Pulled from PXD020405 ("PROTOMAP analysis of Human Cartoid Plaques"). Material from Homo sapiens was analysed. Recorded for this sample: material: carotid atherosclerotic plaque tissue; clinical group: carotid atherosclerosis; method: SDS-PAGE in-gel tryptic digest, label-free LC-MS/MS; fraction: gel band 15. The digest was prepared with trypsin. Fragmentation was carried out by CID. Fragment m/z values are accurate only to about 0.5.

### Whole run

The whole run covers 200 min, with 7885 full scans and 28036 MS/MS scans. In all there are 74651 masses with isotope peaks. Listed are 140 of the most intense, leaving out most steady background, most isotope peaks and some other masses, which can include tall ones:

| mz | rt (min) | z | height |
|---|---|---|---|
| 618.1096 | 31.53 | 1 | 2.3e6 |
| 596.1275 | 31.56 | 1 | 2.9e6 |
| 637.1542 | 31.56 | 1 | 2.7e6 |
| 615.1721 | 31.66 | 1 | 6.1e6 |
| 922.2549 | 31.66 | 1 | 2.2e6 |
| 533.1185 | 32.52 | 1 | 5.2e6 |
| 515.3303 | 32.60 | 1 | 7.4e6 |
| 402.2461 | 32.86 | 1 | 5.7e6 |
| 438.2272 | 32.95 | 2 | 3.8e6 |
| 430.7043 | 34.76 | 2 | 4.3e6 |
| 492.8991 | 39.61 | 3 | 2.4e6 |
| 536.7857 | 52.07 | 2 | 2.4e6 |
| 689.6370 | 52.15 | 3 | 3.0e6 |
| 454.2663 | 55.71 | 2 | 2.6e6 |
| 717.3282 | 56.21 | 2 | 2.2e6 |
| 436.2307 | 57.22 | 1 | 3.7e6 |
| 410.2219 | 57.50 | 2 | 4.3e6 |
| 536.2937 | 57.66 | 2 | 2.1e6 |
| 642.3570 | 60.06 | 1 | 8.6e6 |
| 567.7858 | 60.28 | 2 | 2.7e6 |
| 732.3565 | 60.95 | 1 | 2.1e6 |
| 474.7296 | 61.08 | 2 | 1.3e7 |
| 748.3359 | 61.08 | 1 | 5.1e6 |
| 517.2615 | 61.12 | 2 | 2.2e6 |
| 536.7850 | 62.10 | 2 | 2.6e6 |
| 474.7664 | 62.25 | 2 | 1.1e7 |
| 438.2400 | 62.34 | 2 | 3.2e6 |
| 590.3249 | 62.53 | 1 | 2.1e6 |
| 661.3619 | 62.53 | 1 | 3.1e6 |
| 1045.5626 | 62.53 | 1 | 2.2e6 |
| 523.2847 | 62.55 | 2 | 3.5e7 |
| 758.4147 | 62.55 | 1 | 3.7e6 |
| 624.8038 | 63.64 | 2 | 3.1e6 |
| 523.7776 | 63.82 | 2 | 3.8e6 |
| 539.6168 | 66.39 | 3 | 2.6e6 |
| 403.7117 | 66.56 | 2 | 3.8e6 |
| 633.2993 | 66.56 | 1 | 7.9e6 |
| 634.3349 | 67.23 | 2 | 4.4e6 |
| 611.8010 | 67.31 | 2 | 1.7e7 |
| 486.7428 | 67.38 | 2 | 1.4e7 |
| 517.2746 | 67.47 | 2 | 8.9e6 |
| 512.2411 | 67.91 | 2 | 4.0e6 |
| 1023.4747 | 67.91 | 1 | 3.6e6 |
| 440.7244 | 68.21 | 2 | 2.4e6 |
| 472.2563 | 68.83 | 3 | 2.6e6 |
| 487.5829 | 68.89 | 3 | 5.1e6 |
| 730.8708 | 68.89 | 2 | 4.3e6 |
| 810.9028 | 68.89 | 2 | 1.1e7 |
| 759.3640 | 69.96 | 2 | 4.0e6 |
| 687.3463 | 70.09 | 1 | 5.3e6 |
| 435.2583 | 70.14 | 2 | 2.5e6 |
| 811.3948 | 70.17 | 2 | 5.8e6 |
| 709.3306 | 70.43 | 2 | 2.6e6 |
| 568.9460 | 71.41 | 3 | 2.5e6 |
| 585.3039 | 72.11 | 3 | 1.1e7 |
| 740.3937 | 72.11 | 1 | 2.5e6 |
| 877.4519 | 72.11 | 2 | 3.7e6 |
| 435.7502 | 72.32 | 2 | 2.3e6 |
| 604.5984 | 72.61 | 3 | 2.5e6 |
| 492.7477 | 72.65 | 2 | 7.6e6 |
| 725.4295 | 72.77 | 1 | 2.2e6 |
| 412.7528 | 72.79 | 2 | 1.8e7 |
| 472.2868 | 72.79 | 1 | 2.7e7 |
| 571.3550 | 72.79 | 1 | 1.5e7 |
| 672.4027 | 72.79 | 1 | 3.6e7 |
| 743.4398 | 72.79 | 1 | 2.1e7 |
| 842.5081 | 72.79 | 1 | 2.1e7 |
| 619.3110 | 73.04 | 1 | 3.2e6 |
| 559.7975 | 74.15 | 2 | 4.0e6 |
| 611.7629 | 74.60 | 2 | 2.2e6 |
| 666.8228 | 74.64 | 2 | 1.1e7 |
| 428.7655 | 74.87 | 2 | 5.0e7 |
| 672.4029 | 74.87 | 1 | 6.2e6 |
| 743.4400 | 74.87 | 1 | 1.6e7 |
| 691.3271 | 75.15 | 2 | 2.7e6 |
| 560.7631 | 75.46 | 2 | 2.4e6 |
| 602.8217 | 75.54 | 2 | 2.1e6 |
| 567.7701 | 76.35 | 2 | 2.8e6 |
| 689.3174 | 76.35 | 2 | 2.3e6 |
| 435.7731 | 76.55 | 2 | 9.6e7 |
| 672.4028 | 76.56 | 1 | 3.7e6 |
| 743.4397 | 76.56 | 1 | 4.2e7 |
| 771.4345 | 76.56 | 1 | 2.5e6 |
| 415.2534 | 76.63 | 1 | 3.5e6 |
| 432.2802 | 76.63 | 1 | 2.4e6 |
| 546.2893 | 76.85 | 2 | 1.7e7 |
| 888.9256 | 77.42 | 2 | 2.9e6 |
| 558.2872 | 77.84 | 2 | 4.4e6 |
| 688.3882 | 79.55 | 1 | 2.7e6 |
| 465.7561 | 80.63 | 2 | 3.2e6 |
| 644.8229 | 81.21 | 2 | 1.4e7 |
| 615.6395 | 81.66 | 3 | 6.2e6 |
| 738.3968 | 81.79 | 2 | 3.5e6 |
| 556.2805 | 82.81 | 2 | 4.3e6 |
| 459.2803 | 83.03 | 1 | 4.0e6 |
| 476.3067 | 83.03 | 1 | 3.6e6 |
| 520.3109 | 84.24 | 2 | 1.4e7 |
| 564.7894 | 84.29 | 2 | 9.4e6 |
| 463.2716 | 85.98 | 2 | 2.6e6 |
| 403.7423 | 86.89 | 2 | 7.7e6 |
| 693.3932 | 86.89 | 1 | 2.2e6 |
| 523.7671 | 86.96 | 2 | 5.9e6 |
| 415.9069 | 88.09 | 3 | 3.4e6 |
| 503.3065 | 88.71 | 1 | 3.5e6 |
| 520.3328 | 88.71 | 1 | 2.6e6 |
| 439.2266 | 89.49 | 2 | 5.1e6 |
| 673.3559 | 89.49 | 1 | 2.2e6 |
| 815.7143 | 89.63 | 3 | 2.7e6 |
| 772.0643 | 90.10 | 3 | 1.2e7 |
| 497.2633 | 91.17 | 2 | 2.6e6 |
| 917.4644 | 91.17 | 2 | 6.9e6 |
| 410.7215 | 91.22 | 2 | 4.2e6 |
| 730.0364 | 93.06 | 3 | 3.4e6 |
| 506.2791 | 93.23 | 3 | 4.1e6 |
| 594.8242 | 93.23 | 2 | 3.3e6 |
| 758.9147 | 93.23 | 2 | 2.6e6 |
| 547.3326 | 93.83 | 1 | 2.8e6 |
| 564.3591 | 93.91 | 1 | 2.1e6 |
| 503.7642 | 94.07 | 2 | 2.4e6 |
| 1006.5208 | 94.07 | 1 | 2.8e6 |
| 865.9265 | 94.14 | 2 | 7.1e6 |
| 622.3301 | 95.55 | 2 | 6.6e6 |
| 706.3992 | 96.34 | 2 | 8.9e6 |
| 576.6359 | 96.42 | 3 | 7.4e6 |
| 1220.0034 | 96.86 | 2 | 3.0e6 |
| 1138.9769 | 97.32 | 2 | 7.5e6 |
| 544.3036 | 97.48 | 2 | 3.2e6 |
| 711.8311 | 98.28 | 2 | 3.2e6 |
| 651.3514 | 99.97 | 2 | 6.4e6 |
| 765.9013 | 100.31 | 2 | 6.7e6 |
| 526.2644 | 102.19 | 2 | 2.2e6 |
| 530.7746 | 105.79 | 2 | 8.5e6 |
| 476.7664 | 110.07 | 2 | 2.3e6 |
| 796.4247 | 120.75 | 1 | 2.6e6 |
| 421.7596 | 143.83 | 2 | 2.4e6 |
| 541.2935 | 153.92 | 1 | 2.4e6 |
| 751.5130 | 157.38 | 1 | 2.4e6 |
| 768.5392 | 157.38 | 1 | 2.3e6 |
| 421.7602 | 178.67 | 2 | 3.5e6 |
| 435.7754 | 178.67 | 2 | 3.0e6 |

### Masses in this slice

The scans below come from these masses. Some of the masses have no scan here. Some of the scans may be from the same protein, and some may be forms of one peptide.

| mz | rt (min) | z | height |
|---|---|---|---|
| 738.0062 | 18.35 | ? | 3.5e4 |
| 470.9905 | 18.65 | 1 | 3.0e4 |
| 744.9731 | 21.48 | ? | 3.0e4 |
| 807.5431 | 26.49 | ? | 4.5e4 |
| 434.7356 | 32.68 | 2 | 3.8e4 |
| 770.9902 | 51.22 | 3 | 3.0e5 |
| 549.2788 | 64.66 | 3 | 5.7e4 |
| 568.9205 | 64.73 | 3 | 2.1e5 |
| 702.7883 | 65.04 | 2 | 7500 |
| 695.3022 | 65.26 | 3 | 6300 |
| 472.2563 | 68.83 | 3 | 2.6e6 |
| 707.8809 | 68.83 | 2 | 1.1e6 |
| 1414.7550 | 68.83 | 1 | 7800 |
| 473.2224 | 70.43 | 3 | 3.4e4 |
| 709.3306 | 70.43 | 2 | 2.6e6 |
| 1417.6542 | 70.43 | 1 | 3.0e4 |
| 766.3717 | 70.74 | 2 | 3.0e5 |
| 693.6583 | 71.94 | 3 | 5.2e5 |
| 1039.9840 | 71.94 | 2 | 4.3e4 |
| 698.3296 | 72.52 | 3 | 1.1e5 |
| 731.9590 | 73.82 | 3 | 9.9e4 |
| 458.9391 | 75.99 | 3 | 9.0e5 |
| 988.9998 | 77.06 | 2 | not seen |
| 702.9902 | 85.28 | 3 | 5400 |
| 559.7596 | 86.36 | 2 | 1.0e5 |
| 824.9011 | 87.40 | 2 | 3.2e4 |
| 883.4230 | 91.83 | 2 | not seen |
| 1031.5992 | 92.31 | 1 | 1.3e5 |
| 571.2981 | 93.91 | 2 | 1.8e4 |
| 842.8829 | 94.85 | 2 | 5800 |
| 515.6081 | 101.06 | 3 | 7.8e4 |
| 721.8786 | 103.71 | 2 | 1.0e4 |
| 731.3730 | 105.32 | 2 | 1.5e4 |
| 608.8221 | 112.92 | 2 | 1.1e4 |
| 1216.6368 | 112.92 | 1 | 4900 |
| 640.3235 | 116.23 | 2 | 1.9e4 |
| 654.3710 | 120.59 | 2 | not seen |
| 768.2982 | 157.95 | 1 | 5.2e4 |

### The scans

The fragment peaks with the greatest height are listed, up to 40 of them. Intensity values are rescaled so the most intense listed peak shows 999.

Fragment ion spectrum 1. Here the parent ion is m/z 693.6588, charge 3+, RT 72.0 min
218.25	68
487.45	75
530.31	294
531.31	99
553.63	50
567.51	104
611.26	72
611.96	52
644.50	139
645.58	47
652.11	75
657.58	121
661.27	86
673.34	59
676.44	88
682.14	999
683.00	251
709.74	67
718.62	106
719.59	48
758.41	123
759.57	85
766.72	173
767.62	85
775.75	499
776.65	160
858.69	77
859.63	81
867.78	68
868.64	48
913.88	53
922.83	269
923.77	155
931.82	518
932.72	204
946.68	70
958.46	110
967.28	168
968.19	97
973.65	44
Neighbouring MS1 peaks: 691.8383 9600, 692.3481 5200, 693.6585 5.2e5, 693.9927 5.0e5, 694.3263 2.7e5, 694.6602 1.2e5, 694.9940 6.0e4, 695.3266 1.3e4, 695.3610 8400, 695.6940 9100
Potential peptides: {"C[Carbamidomethyl]REILSVDC[Carbamidomethyl]STNNPSQAK": 0.99}
Peak assignments: y2 = 218.25, b8(2+) = 487.45, y5 = 530.31, y5 iso1 = 531.31, b9(2+) = 567.51, y6 = 644.50, y6 iso1 = 645.58, y12-18(2+) = 652.11, y12(2+) or b11(2+) = 661.27, b12(2+) = 718.62, y7 = 758.41, b13-18(2+) = 766.72, b13(2+) = 775.75, b7 = 858.69, y8 = 859.63, b15(2+) = 867.78, b16-18(2+) = 922.83, b16(2+) = 931.82, y9 = 946.68, b17(2+) = 967.28, b8 = 973.65

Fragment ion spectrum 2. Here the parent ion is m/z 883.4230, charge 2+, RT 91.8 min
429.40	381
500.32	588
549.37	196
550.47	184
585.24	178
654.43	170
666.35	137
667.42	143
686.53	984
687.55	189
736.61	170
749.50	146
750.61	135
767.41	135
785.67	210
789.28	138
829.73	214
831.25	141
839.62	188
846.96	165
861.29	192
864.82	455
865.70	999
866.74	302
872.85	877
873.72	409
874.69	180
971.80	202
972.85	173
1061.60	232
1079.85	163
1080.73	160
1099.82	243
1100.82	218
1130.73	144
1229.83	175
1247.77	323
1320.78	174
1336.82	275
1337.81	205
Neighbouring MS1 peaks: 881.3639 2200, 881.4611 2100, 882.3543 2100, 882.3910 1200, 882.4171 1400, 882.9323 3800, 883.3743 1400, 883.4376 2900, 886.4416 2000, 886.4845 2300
Potential peptides: {"NM[Oxidation]EQFQ[Deamidated]VSVSVAPNAK": 0.60, "N[Deamidated]M[Oxidation]EQFQVSVSVAPNAK": 0.10}
Positional isomers that this scan does not fully resolve.
Peak assignments for the first candidate: y4 = 429.40, y5 = 500.32, b5 = 666.35, y7 = 686.53, y7 iso1 = 687.55, a6 = 767.41, y8 = 785.67, y9 = 872.85, y9 iso1 = 873.72, y10 = 971.80, y11 = 1100.82, y12-18 = 1229.83, y12 = 1247.77, b12-17 = 1320.78, b12 = 1337.81

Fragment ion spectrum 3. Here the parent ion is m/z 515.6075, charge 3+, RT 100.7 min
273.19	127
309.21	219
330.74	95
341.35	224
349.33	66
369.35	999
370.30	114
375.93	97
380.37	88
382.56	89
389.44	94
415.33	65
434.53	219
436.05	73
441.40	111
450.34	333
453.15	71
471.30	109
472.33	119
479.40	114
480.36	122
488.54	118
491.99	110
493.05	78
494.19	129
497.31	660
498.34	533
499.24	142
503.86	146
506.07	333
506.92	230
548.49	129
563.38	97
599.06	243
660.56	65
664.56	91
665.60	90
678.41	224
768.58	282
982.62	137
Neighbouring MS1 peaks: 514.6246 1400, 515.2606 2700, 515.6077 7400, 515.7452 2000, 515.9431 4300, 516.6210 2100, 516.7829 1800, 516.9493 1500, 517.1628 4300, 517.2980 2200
Potential peptides: {"VPTANVSVVDLTC[Carbamidomethyl]R[Methyl]": 0.40}
Peak assignments: a4 = 341.35, y2 = 349.33, b4 = 369.35, b4 iso1 = 370.30, b8-18(2+) = 375.93, y6(2+) = 389.44, b9(2+) = 434.53, y3 = 450.34, b10(2+) = 491.99, b11(2+) = 548.49, y4 = 563.38, b12(2+) = 599.06, y5-18 = 660.56, y5 = 678.41, b8 = 768.58, b10 = 982.62

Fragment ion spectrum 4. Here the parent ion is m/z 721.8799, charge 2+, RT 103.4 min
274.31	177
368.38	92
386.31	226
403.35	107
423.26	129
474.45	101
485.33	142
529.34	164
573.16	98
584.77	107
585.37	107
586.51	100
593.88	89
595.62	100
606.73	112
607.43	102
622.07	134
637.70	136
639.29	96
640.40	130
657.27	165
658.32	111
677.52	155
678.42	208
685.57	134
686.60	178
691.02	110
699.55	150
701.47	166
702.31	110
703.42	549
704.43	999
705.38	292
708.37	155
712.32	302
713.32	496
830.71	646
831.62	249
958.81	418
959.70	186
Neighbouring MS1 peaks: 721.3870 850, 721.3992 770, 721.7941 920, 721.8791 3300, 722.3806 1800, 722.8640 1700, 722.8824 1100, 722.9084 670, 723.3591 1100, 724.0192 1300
Potential peptides: {"[Formyl]-LDEVKEQVAEVR": 0.90}
Peak assignments: y2 = 274.31, b3 = 386.31, y3 = 403.35, y4 = 474.45, b4 = 485.33, y6 = 701.47, precursor-18(2+) = 713.32, y7 = 830.71, y7 iso1 = 831.62, y8 = 958.81, y8 iso1 = 959.70

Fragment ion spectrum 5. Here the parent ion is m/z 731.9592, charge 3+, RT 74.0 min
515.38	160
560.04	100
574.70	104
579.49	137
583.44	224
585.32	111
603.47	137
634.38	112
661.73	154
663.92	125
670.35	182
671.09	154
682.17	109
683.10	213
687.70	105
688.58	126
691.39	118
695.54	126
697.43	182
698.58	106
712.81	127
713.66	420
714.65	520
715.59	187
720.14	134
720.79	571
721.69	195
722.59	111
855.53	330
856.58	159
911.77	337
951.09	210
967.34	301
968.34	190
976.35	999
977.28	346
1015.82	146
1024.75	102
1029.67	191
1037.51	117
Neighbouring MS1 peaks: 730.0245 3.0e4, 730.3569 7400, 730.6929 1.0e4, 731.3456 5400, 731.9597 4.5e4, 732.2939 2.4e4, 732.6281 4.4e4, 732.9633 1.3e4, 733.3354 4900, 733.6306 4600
Potential peptides: {"DQEC[Carbamidomethyl]DKFNQC[Propionamide]GTC[Carbamidomethyl]NEFK": 0.90}
Peak assignments: y8(2+) or b4-18 = 515.38, y9(2+) = 579.49, b9(2+) = 583.44, b10(2+) = 670.35, y5 = 697.43, y5 iso1 = 698.58, y7 = 855.53, y7 iso1 = 856.58, y14(2+) = 911.77, b15(2+) = 951.09, y15(2+) = 976.35, b16(2+) = 1024.75, y8 = 1029.67, b8 = 1037.51

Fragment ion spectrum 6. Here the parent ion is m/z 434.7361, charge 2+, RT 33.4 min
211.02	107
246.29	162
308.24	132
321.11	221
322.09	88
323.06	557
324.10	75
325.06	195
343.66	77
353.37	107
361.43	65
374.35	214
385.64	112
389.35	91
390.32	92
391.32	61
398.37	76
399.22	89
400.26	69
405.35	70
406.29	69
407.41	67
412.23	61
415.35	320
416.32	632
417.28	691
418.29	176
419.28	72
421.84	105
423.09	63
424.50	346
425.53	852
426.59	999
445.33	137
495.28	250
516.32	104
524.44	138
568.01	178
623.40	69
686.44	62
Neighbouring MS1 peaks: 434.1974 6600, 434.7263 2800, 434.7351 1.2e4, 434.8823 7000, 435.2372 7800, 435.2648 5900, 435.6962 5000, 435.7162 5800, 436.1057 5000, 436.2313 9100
Potential peptides: {"EFFAKAR": 0.70}
Peak assignments: y2 = 246.29, y3 = 374.35, precursor-18(2+) = 425.53, y4 = 445.33, b4 = 495.28, b5 = 623.40

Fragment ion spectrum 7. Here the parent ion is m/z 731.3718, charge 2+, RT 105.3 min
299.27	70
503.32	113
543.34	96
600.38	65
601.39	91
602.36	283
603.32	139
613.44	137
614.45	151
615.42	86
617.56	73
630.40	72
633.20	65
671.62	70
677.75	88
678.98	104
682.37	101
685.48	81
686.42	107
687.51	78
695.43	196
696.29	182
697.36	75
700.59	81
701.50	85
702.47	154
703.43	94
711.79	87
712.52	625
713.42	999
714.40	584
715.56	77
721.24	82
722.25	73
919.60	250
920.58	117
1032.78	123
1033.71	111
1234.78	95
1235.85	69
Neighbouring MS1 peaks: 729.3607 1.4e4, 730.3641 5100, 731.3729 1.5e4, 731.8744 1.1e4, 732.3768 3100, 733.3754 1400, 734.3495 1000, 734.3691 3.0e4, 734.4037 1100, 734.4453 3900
Potential peptides: {"VQAMLGQSTEELR": 0.65}
Peak assignments: b3 = 299.27, b5 = 543.34, b6 = 600.38, y5-17 = 630.40, y8 = 919.60, y8 iso1 = 920.58, y9 = 1032.78, y11 = 1234.78, y11 iso1 = 1235.85

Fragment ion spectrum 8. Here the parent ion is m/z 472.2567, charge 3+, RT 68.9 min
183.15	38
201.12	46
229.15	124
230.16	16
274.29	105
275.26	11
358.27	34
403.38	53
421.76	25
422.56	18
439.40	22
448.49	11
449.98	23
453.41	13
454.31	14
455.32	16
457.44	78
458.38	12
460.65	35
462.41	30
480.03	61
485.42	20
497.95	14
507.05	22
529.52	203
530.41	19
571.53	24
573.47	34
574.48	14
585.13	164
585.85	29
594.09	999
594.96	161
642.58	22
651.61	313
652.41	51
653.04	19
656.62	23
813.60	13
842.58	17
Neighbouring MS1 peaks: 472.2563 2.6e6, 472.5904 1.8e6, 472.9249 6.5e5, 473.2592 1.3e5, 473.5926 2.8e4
Compared with scan 4, the neutral mass is about 28.00 Da lighter. Shared peaks include that scan's y2 and y3. Shifted by that mass: scan 4's b3 to 358.27.
Potential peptides: {"LDEVKEQVAEVR": 0.99}
Peak assignments: a2 = 201.12, b2 = 229.15, y2 = 274.29, b3 = 358.27, y3 = 403.38, b7(2+) = 421.76, b4-18 = 439.40, b8-18(2+) = 462.41, y8(2+) = 480.03, b9(2+) = 507.05, y9(2+) = 529.52, b10(2+) = 571.53, y5 = 573.47, y5 iso1 = 574.48, y10-18(2+) or b5 = 585.13, y10(2+) = 594.09, y11-18(2+) = 642.58, y11(2+) = 651.61

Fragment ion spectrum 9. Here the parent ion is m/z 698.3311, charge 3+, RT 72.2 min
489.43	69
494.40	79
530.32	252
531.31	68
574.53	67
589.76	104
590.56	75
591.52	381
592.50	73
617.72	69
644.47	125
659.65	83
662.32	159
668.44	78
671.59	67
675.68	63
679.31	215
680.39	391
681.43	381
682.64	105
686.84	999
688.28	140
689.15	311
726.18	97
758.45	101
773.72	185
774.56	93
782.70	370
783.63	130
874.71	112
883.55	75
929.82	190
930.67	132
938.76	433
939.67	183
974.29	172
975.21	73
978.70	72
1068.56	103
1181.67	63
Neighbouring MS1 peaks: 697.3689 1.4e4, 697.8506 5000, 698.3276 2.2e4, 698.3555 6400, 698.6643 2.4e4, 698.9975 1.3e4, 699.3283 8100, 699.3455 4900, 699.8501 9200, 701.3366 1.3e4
Potential peptides: {"C[Carbamidomethyl]RE[Methyl]ILSVDC[Carbamidomethyl]STNNPSQAK": 0.50, "C[Carbamidomethyl]R[Methyl]EILSVDC[Carbamidomethyl]STNNPSQAK": 0.25, "C[Carbamidomethyl]REILSVD[Methyl]C[Carbamidomethyl]STNNPSQAK": 0.10}
Positional isomers that this scan does not fully resolve.
Peak assignments for the first candidate: b8(2+) = 494.40, y5 = 530.32, y5 iso1 = 531.31, b9(2+) = 574.53, y6 = 644.47, b11-18(2+) = 659.65, y7 = 758.45, b13-18(2+) or b6 = 773.72, b13(2+) = 782.70, b15(2+) = 874.71, b16(2+) = 938.76, b17(2+) = 974.29

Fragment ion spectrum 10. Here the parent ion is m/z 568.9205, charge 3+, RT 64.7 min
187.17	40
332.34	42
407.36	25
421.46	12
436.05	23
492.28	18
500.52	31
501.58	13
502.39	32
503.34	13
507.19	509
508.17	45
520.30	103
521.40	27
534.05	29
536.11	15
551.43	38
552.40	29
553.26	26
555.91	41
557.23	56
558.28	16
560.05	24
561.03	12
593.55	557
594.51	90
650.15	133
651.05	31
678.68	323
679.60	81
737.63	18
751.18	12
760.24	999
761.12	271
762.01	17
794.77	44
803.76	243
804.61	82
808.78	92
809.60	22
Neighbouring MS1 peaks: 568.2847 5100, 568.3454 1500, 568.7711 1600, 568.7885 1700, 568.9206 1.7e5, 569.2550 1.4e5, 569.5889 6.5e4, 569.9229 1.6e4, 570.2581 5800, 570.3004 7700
Potential peptides: {"VSYGIGDE[Methyl]EHDQEGR": 0.30, "VSYGIGDEEHDQE[Methyl]GR": 0.15, "VSYGIGDEE[Methyl]HDQEGR": 0.15, "VSYGIGD[Methyl]EEHDQEGR": 0.15}
Positional isomers that this scan does not fully resolve.
Peak assignments for the first candidate: b2 = 187.17, b4 = 407.36, b5-18 = 502.39, b5-18 iso1 = 503.34, y8(2+) or y13(3+) = 507.19, b5 = 520.30, b5 iso1 = 521.40, b10(2+) = 551.43, y9-18(2+) = 555.91, y10(2+) = 593.55, y11(2+) = 650.15, y12(2+) = 678.68, y13(2+) = 760.24, y14(2+) = 803.76

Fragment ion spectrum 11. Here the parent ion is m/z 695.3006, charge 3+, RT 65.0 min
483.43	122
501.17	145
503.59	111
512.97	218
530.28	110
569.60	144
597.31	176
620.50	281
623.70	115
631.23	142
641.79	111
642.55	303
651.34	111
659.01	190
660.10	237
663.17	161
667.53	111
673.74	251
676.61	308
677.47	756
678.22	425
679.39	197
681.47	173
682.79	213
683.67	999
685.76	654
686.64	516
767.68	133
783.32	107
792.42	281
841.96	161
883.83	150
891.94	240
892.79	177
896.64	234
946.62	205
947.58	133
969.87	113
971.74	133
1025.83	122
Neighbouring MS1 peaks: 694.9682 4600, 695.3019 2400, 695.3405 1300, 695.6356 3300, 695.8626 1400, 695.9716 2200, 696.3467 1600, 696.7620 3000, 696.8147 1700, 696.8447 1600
Potential peptides: {"GDQTVSDNELQEM[Oxidation]SNQGSK at M+1": 0.40, "GDQTVSDNELQ[Deamidated]EM[Oxidation]SNQGSK": 0.20, "GDQTVSDN[Deamidated]ELQEM[Oxidation]SNQGSK": 0.05}
Peak assignments for the first candidate: b5-18 = 483.43, y9(2+) = 512.97, y10(2+) = 569.60, y6 = 620.50, b12(2+) = 659.01, y16(2+) = 891.94, y8 = 896.64, b9 = 946.62, b9 iso1 = 947.58

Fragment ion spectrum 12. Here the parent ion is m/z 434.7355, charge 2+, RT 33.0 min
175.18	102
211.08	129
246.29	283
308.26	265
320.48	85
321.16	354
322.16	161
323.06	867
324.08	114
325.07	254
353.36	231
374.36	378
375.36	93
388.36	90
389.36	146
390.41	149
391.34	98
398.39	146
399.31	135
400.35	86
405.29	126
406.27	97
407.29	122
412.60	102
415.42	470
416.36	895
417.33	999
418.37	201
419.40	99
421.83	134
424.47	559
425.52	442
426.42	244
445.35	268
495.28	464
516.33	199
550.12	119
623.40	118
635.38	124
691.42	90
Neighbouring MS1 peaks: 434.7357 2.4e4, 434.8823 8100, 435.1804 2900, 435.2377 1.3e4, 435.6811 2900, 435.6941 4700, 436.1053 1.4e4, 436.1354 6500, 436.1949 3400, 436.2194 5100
Potential peptides: {"EFFAKAR": 0.50}
Peak assignments: y1 = 175.18, y2 = 246.29, y3 = 374.36, y3 iso1 = 375.36, b3 = 424.47, y4 = 445.35, b4 = 495.28, b5 = 623.40

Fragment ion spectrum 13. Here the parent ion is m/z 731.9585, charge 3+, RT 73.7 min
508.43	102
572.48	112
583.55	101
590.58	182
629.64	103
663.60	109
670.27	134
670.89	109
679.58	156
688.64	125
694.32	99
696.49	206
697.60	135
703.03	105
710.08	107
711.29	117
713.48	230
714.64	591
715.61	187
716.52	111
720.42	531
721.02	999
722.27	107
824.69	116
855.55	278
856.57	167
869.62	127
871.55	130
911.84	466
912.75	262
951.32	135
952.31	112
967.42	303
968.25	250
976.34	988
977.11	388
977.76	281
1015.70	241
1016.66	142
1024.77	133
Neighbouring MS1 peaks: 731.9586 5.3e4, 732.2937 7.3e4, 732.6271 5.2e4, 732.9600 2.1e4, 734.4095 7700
The same precursor as scan 5 and at about the same time. A modification may sit on another residue here, which would move the fragments between the two sites. The peaks in common include that scan's b15(2+), b16(2+), y7, y14(2+) and y15(2+).
Potential peptides: {"DQEC[Propionamide]DKFNQC[Carbamidomethyl]GTC[Carbamidomethyl]NEFK": 0.85}
Peak assignments: y8(2+) = 508.43, y9(2+) = 572.48, b9(2+) = 590.58, y10(2+) = 629.64, y11(2+) = 703.03, y13(2+) = 824.69, y7 = 855.55, y7 iso1 = 856.57, y14(2+) = 911.84, b15(2+) = 951.32, y15(2+) = 976.34, y8 = 1015.70, y8 iso1 = 1016.66, b16(2+) = 1024.77

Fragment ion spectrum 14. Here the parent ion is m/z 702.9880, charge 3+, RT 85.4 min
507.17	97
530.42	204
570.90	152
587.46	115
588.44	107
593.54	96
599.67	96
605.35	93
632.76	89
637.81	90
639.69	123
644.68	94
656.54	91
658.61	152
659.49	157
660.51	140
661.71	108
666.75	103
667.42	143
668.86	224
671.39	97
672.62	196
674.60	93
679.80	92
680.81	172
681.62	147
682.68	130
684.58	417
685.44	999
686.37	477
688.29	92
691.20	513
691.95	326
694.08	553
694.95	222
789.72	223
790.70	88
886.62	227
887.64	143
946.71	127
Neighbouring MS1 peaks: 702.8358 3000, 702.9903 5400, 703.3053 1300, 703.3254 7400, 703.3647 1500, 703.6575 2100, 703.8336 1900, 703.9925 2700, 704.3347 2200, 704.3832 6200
Potential peptides: {"[Formyl]-C[Carbamidomethyl]REILSVDC[Carbamidomethyl]STNNPSQAK": 0.25}
Peak assignments: y5 = 530.42, b4 = 587.46, y6 = 644.68, b13(2+) = 789.72, b7 = 886.62, b7 iso1 = 887.64, y9 = 946.71

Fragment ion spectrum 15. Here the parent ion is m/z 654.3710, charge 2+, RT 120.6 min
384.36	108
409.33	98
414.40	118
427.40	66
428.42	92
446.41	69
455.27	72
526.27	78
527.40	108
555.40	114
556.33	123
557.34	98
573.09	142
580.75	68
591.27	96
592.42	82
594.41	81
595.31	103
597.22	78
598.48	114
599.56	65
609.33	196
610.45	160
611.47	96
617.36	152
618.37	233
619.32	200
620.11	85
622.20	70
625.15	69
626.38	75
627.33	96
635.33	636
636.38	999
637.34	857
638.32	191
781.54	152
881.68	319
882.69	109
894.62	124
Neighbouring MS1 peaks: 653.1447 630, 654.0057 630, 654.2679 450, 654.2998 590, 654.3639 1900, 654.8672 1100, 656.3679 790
Potential peptides: {"LAELPADALGPLQ": 0.25}
Peak assignments: b4-18 = 409.33, y4 = 414.40, b4 = 427.40, y5 = 527.40, b6 = 595.31, y6 = 598.48, b8 = 781.54, y9 = 881.68, y9 iso1 = 882.69, b9 = 894.62

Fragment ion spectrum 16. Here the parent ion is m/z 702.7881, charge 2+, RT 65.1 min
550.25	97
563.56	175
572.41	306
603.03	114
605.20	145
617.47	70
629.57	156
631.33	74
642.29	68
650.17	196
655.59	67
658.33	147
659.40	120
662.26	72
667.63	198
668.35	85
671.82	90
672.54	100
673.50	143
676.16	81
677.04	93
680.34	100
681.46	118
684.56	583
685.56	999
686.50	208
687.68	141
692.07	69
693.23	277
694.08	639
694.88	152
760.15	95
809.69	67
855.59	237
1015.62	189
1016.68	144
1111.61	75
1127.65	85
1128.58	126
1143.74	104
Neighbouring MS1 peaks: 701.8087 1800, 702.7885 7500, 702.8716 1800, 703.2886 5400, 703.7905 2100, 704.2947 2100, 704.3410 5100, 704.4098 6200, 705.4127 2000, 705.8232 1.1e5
Against scan 13, this peptide measures about 789.29 Da lighter. The peaks in common include that scan's y7, y8, y9(2+) and y10(2+).
Potential peptides: {"FNQC[Carbamidomethyl]GTC[Carbamidomethyl]NEFK": 0.98}
Peak assignments: b4 = 550.25, y9(2+) = 572.41, y10(2+) = 629.57, precursor-18(2+) = 694.08, y7 = 855.59, y8 = 1015.62, y8 iso1 = 1016.68, b9 = 1111.61, y9 = 1143.74

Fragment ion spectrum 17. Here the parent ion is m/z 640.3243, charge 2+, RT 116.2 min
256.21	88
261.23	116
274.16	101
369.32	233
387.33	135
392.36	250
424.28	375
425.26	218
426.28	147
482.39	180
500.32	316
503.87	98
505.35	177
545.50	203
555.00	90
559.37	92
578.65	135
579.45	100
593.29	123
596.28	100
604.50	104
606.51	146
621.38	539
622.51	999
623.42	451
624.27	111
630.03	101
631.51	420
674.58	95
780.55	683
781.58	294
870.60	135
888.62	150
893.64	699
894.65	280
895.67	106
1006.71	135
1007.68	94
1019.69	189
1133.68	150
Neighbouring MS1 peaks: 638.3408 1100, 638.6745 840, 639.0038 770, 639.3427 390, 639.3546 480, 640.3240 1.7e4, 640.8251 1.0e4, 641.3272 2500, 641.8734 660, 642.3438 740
Potential peptides: {"DGTILC[Propionamide]TLMNK": 0.90}
Peak assignments: b3-18 = 256.21, y2 = 261.23, b3 = 274.16, b4-18 = 369.32, b4 = 387.33, y3 = 392.36, b5-18 = 482.39, b5 = 500.32, y8(2+) = 503.87, y4 = 505.35, y5 = 606.51, precursor-18(2+) = 631.51, b6 = 674.58, y6 = 780.55, y6 iso1 = 781.58, b8-18 = 870.60, b8 = 888.62, y7 = 893.64, y7 iso1 = 894.65, y8 = 1006.71, y8 iso1 = 1007.68, b9 = 1019.69, b10 = 1133.68

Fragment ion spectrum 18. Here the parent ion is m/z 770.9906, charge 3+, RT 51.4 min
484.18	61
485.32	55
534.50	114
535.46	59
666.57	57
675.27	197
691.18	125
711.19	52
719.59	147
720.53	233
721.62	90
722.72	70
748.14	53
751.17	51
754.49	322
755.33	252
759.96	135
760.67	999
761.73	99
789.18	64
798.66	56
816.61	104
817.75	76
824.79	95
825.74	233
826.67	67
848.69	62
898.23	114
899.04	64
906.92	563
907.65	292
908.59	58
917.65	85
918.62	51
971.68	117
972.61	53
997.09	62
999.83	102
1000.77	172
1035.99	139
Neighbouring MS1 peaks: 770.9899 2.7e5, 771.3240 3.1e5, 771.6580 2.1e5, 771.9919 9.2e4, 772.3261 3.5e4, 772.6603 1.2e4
Potential peptides: {"ED[Methyl]AGEYEC[Carbamidomethyl]HASNSQGQASASAK": 0.10, "E[Methyl]DAGEYEC[Carbamidomethyl]HASNSQGQASASAK": 0.10, "EDAGE[Methyl]YEC[Carbamidomethyl]HASNSQGQASASAK": 0.10}
Positional isomers that this scan does not fully resolve.
Peak assignments for the first candidate: y6 = 534.50, y8 = 719.59, b15(2+) = 825.74, y17(2+) = 898.23

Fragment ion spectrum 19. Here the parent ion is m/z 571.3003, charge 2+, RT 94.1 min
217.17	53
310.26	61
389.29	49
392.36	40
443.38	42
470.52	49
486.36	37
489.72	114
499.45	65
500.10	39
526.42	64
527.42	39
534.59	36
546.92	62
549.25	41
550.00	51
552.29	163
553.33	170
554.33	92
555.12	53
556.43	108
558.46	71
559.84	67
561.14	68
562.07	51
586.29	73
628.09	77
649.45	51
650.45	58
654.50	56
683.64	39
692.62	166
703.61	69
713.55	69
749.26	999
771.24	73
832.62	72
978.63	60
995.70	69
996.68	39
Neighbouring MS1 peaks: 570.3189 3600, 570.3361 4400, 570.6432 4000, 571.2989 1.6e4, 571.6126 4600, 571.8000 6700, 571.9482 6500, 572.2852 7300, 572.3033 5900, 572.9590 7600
Potential peptides: {"LKNSLFEYQ": 0.75}
Peak assignments: y2 = 310.26, b4 = 443.38, b5 = 556.43, y4 = 586.29, b6 = 703.61, b7 = 832.62, b8-17 = 978.63, b8 = 995.70, b8 iso1 = 996.68

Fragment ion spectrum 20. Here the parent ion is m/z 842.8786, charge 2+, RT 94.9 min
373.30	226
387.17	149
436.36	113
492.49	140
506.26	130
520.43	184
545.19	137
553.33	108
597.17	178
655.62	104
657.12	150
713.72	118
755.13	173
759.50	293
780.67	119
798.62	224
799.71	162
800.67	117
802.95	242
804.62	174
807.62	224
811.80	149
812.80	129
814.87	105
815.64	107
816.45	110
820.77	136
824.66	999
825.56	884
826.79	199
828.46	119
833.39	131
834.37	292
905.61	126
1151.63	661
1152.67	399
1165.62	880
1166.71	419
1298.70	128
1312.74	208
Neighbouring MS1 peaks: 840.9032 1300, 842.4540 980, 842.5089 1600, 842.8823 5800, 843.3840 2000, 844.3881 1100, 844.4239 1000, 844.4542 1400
Potential peptides: not identified

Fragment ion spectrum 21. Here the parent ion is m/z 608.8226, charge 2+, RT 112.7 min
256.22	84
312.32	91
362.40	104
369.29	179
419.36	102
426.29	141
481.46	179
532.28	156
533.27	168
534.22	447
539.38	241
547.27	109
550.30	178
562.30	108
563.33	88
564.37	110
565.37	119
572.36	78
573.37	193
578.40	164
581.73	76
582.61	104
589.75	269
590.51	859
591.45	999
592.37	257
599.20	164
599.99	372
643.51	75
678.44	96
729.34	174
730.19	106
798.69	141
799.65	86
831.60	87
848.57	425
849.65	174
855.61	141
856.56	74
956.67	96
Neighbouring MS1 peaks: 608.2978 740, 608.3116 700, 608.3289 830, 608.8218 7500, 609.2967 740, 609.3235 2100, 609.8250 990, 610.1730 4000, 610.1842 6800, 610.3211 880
Potential peptides: {"[Formyl]-NIIGLQMGTNK": 0.90}
Peak assignments: b2 = 256.22, y3 = 362.40, b3 = 369.29, y4 = 419.36, b4 = 426.29, y9(2+) = 481.46, y5-17 = 533.27, b5 = 539.38, y5 = 550.30, precursor-18(2+) = 599.99, y6 = 678.44, y8 = 848.57, y8 iso1 = 849.65, b8 = 855.61, b8 iso1 = 856.56, b9 = 956.67

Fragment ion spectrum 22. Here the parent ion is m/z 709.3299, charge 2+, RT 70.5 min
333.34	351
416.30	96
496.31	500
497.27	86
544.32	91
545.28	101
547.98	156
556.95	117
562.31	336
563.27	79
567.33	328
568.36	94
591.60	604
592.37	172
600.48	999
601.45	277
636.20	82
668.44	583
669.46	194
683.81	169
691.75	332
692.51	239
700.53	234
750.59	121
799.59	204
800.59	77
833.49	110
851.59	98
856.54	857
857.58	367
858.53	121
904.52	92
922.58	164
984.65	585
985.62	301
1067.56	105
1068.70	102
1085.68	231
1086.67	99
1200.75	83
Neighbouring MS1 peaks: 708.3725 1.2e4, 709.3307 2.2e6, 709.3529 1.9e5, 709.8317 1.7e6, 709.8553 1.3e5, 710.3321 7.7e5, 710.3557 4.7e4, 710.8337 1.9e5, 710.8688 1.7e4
Potential peptides: {"FASQQGMTAYGTR": 0.99}
Peak assignments: y3 = 333.34, b4-18 = 416.30, y4 = 496.31, y4 iso1 = 497.27, b5-18 = 544.32, b5-17 = 545.28, y10(2+) = 556.95, b5 = 562.31, b5 iso1 = 563.27, y5 = 567.33, y5 iso1 = 568.36, y11(2+) = 600.48, y12(2+) = 636.20, y6 = 668.44, y6 iso1 = 669.46, precursor-18(2+) = 700.53, b7 = 750.59, y7 = 799.59, y7 iso1 = 800.59, b8-18 = 833.49, b8 = 851.59, y8 = 856.54, y8 iso1 = 857.58, b9-18 = 904.52, b9 = 922.58, y9 = 984.65, y9 iso1 = 985.62, b10-18 = 1067.56, b10 = 1085.68, b10 iso1 = 1086.67

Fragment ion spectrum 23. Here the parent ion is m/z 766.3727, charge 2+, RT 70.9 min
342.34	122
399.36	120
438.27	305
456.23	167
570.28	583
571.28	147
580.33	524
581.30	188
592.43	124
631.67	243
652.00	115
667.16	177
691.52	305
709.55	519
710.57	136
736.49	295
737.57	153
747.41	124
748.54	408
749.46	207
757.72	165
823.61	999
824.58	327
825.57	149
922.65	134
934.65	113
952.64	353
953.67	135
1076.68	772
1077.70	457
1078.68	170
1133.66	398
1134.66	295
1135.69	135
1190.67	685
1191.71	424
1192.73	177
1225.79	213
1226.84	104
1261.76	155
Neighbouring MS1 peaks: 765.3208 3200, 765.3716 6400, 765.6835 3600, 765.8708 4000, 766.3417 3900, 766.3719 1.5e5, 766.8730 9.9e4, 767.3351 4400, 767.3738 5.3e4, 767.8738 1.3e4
Potential peptides: {"AGAAAGGPGVSGVC[Propionamide]VC[Carbamidomethyl]K": 0.75}
Peak assignments: b5 = 342.34, b6 = 399.36, b7-18 = 438.27, b7 = 456.23, y4 = 580.33, y4 iso1 = 581.30, b9-18 = 592.43, y13(2+) = 631.67, y14(2+) = 667.16, b10-18 = 691.52, b10 = 709.55, b10 iso1 = 710.57, y6 = 736.49, y6 iso1 = 737.57, precursor-18(2+) = 757.72, y7 = 823.61, y7 iso1 = 824.58, y8 = 922.65, b13-18 = 934.65, b13 = 952.64, b13 iso1 = 953.67, y10 = 1076.68, y10 iso1 = 1077.70, y11 = 1133.66, y11 iso1 = 1134.66, y12 = 1190.67, y12 iso1 = 1191.71, b15 = 1225.79, b15 iso1 = 1226.84, y13 = 1261.76

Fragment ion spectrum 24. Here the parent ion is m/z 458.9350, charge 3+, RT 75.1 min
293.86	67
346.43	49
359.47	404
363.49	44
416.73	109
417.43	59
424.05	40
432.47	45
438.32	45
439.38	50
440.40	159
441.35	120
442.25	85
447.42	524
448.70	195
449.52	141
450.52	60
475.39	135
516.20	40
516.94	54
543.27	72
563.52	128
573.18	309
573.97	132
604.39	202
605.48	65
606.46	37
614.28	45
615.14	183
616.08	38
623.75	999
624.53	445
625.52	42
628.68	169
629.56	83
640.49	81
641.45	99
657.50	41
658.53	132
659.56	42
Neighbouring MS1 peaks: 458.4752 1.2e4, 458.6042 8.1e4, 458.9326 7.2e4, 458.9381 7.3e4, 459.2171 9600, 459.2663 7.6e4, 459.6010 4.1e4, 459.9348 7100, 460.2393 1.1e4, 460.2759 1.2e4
Potential peptides: {"QLFRIIQMPTK": 0.45}
Peak assignments: y6(2+) = 359.47, y5 = 604.39, y5 iso1 = 605.48, b10(2+) or y10-18(2+) = 615.14, y10(2+) = 623.75, b5 = 658.53, b5 iso1 = 659.56

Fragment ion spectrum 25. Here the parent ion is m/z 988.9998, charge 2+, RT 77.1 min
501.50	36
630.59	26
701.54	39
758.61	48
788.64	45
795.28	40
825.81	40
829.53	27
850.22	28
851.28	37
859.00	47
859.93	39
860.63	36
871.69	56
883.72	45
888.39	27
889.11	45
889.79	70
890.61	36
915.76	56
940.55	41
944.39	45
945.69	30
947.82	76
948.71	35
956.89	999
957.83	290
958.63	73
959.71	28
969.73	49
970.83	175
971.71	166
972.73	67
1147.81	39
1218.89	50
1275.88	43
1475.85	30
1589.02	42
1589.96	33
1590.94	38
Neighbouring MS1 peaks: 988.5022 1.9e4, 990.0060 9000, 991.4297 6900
Potential peptides: {"AQKDEEKM[Oxidation]EIQEIQLK at M+1": 0.85}
Peak assignments: y4 = 501.50, y5 = 630.59, b6 = 701.54, y6 = 758.61, b7 = 829.53, y7 = 871.69, y14(2+) = 889.11, y9 = 1147.81, y10 = 1275.88, b12 = 1475.85, b13 = 1589.02, b13 iso1 = 1589.96

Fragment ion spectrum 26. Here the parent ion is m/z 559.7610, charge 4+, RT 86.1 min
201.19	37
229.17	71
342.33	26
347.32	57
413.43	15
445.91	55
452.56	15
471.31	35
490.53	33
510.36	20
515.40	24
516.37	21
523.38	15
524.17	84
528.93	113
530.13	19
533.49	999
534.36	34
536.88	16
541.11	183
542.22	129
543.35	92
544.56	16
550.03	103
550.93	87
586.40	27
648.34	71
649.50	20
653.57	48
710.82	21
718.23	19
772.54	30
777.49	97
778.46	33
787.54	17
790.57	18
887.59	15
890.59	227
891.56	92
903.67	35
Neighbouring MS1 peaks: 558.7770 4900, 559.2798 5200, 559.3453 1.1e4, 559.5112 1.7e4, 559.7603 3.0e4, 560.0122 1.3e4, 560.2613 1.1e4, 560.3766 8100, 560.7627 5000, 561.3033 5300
Potential peptides: {"VELEDWN[Deamidated]GRTSTADYAMFK at M+2": 0.35}
Peak assignments: a2 = 201.19, b2 = 229.17, b3 = 342.33, b4 = 471.31, b5 = 586.40, b6 = 772.54

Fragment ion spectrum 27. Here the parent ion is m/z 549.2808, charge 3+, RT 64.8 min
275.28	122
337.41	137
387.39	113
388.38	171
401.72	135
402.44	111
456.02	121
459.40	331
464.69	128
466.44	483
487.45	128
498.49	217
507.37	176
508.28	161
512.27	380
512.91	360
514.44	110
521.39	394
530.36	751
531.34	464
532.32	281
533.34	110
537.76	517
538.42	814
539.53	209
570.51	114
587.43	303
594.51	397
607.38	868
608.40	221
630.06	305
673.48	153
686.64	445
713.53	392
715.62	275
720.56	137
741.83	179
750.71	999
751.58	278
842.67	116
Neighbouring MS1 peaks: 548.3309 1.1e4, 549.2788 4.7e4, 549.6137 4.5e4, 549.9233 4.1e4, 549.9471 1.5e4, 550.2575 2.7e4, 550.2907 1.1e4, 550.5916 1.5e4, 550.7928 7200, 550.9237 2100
Potential peptides: {"C[Carbamidomethyl]KQLE[Methyl]EEQQALQK": 0.50, "C[Carbamidomethyl]K[Methyl]QLEEEQQALQK": 0.30}
Positional isomers that this scan does not fully resolve.
Peak assignments for the first candidate: y2 = 275.28, b5(2+) = 337.41, y3 = 388.38, b6(2+) = 401.72, y4 = 459.40, b7(2+) = 466.44, y8(2+) = 487.45, b4 or b8(2+) = 530.36, y5 = 587.43, b9(2+) = 594.51, b10(2+) = 630.06, b5 = 673.48, b11(2+) = 686.64, y6 = 715.62, b12(2+) = 750.71

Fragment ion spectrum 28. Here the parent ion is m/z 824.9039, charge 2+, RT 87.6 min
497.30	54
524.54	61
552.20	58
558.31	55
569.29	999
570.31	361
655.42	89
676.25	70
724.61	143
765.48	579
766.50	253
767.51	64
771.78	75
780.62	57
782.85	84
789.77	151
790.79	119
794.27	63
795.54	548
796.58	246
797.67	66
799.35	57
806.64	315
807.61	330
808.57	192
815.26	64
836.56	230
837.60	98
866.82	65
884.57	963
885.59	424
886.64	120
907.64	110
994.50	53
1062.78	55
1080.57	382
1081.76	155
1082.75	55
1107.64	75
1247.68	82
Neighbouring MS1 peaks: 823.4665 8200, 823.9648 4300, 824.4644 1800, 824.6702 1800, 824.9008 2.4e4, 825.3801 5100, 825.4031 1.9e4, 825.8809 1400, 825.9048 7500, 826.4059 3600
Potential peptides: {"[Formyl]-VQAAVGTSAAPVPSDNH": 0.35}
Peak assignments: b5 = 497.30, y5 = 569.29, y5 iso1 = 570.31, b7 = 655.42, b8-18 = 724.61, y7 = 765.48, y7 iso1 = 766.50, b9-18 = 795.54, b9-18 iso1 = 796.58, y8 = 836.56, y8 iso1 = 837.60, b10 = 884.57, b10 iso1 = 885.59, y9 = 907.64, y10 = 994.50, b12-18 = 1062.78, b12 = 1080.57, b12 iso1 = 1081.76, b14-17 = 1247.68

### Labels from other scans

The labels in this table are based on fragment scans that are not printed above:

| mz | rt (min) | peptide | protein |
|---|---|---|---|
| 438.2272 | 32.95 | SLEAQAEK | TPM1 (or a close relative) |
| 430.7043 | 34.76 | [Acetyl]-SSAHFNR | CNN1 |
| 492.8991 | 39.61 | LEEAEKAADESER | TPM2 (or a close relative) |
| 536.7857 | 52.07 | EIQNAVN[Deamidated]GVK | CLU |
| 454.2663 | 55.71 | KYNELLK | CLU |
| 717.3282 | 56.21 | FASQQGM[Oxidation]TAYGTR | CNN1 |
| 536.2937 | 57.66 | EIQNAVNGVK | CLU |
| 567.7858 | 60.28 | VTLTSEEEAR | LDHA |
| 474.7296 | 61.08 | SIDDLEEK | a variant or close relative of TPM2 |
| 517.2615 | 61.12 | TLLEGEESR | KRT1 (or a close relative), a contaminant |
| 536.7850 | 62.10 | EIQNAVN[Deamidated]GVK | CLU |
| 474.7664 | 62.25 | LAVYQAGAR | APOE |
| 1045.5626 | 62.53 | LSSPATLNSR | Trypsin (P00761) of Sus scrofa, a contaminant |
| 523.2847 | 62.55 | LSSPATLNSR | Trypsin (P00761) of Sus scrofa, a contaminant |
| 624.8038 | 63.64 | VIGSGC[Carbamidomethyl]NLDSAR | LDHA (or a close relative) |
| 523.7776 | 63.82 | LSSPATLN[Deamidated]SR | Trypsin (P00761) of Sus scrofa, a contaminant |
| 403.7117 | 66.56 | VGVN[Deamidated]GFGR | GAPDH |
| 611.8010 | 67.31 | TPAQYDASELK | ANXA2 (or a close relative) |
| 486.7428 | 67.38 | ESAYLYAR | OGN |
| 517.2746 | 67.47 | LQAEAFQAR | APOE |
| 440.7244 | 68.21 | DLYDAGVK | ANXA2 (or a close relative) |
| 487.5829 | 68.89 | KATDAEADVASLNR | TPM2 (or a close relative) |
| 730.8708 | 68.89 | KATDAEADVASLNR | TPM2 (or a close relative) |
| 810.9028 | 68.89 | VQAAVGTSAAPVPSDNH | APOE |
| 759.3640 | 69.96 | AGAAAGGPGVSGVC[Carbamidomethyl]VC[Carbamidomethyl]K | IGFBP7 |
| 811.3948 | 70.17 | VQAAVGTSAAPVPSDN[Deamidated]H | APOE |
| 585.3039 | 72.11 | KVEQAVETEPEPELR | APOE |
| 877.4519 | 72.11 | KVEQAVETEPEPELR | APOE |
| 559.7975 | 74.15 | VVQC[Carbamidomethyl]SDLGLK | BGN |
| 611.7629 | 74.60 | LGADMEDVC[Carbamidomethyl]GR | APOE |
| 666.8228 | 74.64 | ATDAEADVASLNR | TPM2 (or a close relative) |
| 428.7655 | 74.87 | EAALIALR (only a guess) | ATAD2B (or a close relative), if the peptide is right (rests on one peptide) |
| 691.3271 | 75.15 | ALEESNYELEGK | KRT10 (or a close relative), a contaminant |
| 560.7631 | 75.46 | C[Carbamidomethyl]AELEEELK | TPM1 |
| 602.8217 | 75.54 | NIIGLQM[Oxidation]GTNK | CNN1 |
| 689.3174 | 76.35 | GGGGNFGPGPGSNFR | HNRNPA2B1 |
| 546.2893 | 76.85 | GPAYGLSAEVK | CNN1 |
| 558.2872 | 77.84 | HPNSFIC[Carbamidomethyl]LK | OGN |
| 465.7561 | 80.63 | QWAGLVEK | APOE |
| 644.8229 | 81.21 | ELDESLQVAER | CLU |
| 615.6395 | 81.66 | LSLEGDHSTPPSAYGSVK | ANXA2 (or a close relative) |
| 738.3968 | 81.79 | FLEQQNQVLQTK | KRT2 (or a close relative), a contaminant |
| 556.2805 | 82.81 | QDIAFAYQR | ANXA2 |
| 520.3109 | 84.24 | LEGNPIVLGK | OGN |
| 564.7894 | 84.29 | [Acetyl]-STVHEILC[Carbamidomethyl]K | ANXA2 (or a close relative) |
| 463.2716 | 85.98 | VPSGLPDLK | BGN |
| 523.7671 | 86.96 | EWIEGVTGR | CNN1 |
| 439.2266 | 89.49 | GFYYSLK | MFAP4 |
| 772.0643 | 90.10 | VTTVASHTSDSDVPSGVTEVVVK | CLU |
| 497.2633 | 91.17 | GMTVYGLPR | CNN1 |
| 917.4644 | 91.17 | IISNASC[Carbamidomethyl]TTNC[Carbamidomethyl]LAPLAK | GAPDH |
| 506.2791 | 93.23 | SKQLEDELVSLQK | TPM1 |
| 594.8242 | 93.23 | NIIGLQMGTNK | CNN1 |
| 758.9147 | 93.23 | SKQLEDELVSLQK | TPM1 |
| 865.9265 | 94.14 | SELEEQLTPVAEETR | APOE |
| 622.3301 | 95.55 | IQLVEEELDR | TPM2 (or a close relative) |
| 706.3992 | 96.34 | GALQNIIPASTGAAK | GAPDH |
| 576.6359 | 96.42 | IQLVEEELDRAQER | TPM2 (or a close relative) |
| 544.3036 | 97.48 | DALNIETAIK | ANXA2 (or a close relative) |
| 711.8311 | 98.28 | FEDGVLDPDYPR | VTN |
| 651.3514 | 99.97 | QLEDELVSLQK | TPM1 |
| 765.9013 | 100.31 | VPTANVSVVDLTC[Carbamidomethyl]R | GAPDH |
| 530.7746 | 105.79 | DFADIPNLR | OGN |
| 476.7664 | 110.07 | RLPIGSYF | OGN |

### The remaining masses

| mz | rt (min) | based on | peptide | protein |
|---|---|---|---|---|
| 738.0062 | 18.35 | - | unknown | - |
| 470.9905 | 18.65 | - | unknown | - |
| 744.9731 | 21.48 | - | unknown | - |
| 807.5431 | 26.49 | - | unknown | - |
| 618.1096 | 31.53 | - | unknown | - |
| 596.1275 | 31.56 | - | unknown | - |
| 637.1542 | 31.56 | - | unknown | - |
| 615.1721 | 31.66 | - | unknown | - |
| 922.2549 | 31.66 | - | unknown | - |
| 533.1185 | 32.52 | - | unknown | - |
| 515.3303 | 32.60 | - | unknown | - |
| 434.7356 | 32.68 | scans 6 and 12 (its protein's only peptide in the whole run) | EFFAKAR (uncertain) | TWF2, if the peptide is right (rests on one peptide) |
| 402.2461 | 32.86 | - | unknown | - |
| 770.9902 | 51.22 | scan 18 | ED[Methyl]AGEYEC[Carbamidomethyl]HASNSQGQASASAK (only a guess) | IGFBP7, if the peptide is right |
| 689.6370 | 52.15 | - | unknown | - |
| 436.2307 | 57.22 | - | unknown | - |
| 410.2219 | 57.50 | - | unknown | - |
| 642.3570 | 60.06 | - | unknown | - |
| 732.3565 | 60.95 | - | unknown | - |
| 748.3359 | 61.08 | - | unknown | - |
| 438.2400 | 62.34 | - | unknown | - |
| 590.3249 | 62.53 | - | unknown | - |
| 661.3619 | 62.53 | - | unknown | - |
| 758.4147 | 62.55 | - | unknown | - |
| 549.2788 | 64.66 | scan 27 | C[Carbamidomethyl]KQLE[Methyl]EEQQALQK (site uncertain) | TPM2 |
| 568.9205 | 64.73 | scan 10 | VSYGIGDE[Methyl]EHDQEGR (only a guess) | APEX1, if the peptide is right |
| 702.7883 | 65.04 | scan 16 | FNQC[Carbamidomethyl]GTC[Carbamidomethyl]NEFK | CTSZ |
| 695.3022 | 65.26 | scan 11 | GDQTVSDNELQEM[Oxidation]SNQGSK at M+1 (only a guess) | CLU, if the peptide is right |
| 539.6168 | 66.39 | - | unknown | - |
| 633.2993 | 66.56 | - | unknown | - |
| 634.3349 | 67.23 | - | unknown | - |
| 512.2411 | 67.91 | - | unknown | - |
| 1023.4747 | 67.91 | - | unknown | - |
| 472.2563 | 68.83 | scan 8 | LDEVKEQVAEVR | APOE |
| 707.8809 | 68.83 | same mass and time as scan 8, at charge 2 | LDEVKEQVAEVR | APOE |
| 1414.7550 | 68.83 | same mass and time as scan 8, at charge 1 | LDEVKEQVAEVR | APOE |
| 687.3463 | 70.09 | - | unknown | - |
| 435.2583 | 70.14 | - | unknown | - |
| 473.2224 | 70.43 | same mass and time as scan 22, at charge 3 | FASQQGMTAYGTR | CNN1 |
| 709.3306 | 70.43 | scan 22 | FASQQGMTAYGTR | CNN1 |
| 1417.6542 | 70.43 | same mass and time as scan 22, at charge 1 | FASQQGMTAYGTR | CNN1 |
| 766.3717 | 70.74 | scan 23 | AGAAAGGPGVSGVC[Propionamide]VC[Carbamidomethyl]K (uncertain) | IGFBP7, if the peptide is right |
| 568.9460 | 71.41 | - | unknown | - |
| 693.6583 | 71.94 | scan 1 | C[Carbamidomethyl]REILSVDC[Carbamidomethyl]STNNPSQAK | CLU |
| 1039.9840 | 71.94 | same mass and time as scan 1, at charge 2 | C[Carbamidomethyl]REILSVDC[Carbamidomethyl]STNNPSQAK | CLU |
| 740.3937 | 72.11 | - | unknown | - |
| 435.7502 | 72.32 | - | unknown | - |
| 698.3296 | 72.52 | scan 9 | C[Carbamidomethyl]RE[Methyl]ILSVDC[Carbamidomethyl]STNNPSQAK (site uncertain) | CLU |
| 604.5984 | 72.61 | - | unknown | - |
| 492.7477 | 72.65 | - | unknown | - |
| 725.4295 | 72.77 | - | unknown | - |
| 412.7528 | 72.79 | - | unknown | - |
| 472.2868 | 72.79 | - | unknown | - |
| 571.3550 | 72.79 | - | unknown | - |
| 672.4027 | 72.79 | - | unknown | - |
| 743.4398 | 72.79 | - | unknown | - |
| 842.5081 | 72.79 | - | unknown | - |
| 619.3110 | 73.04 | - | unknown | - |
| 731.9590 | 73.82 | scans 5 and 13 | DQEC[Carbamidomethyl]DKFNQC[Propionamide]GTC[Carbamidomethyl]NEFK | CTSZ |
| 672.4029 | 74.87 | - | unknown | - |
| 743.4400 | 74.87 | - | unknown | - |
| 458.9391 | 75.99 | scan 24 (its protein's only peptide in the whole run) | QLFRIIQMPTK (only a guess) | TBC1D31, if the peptide is right (rests on one peptide) |
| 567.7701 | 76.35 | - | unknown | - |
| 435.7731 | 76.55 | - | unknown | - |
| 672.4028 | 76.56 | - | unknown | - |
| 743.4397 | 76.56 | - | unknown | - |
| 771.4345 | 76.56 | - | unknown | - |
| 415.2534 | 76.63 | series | likely a PEG-type polymer or detergent, in a series 44.026 Da apart in neutral mass | - |
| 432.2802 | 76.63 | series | likely a PEG-type polymer or detergent, in a series 44.026 Da apart in neutral mass | - |
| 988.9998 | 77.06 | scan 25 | AQKDEEKM[Oxidation]EIQEIQLK at M+1 | TPM1 |
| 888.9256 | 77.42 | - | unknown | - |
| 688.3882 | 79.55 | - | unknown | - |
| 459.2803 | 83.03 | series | likely a PEG-type polymer or detergent, in a series 44.026 Da apart in neutral mass | - |
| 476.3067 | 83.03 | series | likely a PEG-type polymer or detergent, in a series 44.026 Da apart in neutral mass | - |
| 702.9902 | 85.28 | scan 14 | [Formyl]-C[Carbamidomethyl]REILSVDC[Carbamidomethyl]STNNPSQAK (only a guess) | CLU, if the peptide is right |
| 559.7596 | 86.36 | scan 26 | VELEDWN[Deamidated]GRTSTADYAMFK at M+2 (only a guess) | FGG, if the peptide is right |
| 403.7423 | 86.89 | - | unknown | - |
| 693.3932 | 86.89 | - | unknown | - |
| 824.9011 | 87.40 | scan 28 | [Formyl]-VQAAVGTSAAPVPSDNH (only a guess) | APOE, if the peptide is right |
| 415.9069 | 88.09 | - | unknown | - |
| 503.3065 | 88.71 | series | likely a PEG-type polymer or detergent, in a series 44.026 Da apart in neutral mass | - |
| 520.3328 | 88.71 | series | likely a PEG-type polymer or detergent, in a series 44.026 Da apart in neutral mass | - |
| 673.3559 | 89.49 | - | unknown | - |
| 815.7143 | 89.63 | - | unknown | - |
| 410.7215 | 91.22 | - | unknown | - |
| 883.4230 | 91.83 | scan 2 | NM[Oxidation]EQFQ[Deamidated]VSVSVAPNAK (uncertain) | ITIH4, if the peptide is right |
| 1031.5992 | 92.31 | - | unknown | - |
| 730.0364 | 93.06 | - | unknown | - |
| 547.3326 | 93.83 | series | likely a PEG-type polymer or detergent, in a series 44.026 Da apart in neutral mass | - |
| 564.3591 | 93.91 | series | likely a PEG-type polymer or detergent, in a series 44.026 Da apart in neutral mass | - |
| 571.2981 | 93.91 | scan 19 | LKNSLFEYQ (uncertain) | FGA, if the peptide is right |
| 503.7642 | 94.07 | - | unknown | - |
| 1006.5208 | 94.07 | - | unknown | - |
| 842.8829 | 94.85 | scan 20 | unknown | - |
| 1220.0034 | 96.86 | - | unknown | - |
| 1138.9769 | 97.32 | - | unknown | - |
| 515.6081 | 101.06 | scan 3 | VPTANVSVVDLTC[Carbamidomethyl]R[Methyl] (only a guess) | GAPDH, if the peptide is right |
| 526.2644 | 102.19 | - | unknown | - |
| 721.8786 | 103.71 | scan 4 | [Formyl]-LDEVKEQVAEVR | APOE |
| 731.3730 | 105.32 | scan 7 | VQAMLGQSTEELR (uncertain) | APOE, if the peptide is right |
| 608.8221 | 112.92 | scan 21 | [Formyl]-NIIGLQMGTNK | CNN1 |
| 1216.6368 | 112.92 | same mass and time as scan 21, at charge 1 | [Formyl]-NIIGLQMGTNK | CNN1 |
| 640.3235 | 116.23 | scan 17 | DGTILC[Propionamide]TLMNK | CNN2 |
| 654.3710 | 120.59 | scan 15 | LAELPADALGPLQ (only a guess) | IGFALS, if the peptide is right |
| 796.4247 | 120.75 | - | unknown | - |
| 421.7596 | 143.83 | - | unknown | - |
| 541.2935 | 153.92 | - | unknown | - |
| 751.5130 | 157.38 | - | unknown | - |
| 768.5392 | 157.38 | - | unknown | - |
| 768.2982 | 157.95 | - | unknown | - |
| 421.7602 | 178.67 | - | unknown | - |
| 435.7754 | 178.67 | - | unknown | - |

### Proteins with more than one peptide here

- Scans 5, 13 and 16: 2 peptides of Cathepsin Z (CTSZ, Q9UBR2). These scans cover residues 161-177 of its 303 residues.
- Scans 21 and 22: 2 peptides of Calponin-1 (CNN1, P51911). These scans cover residues 162-185 of its 297 residues.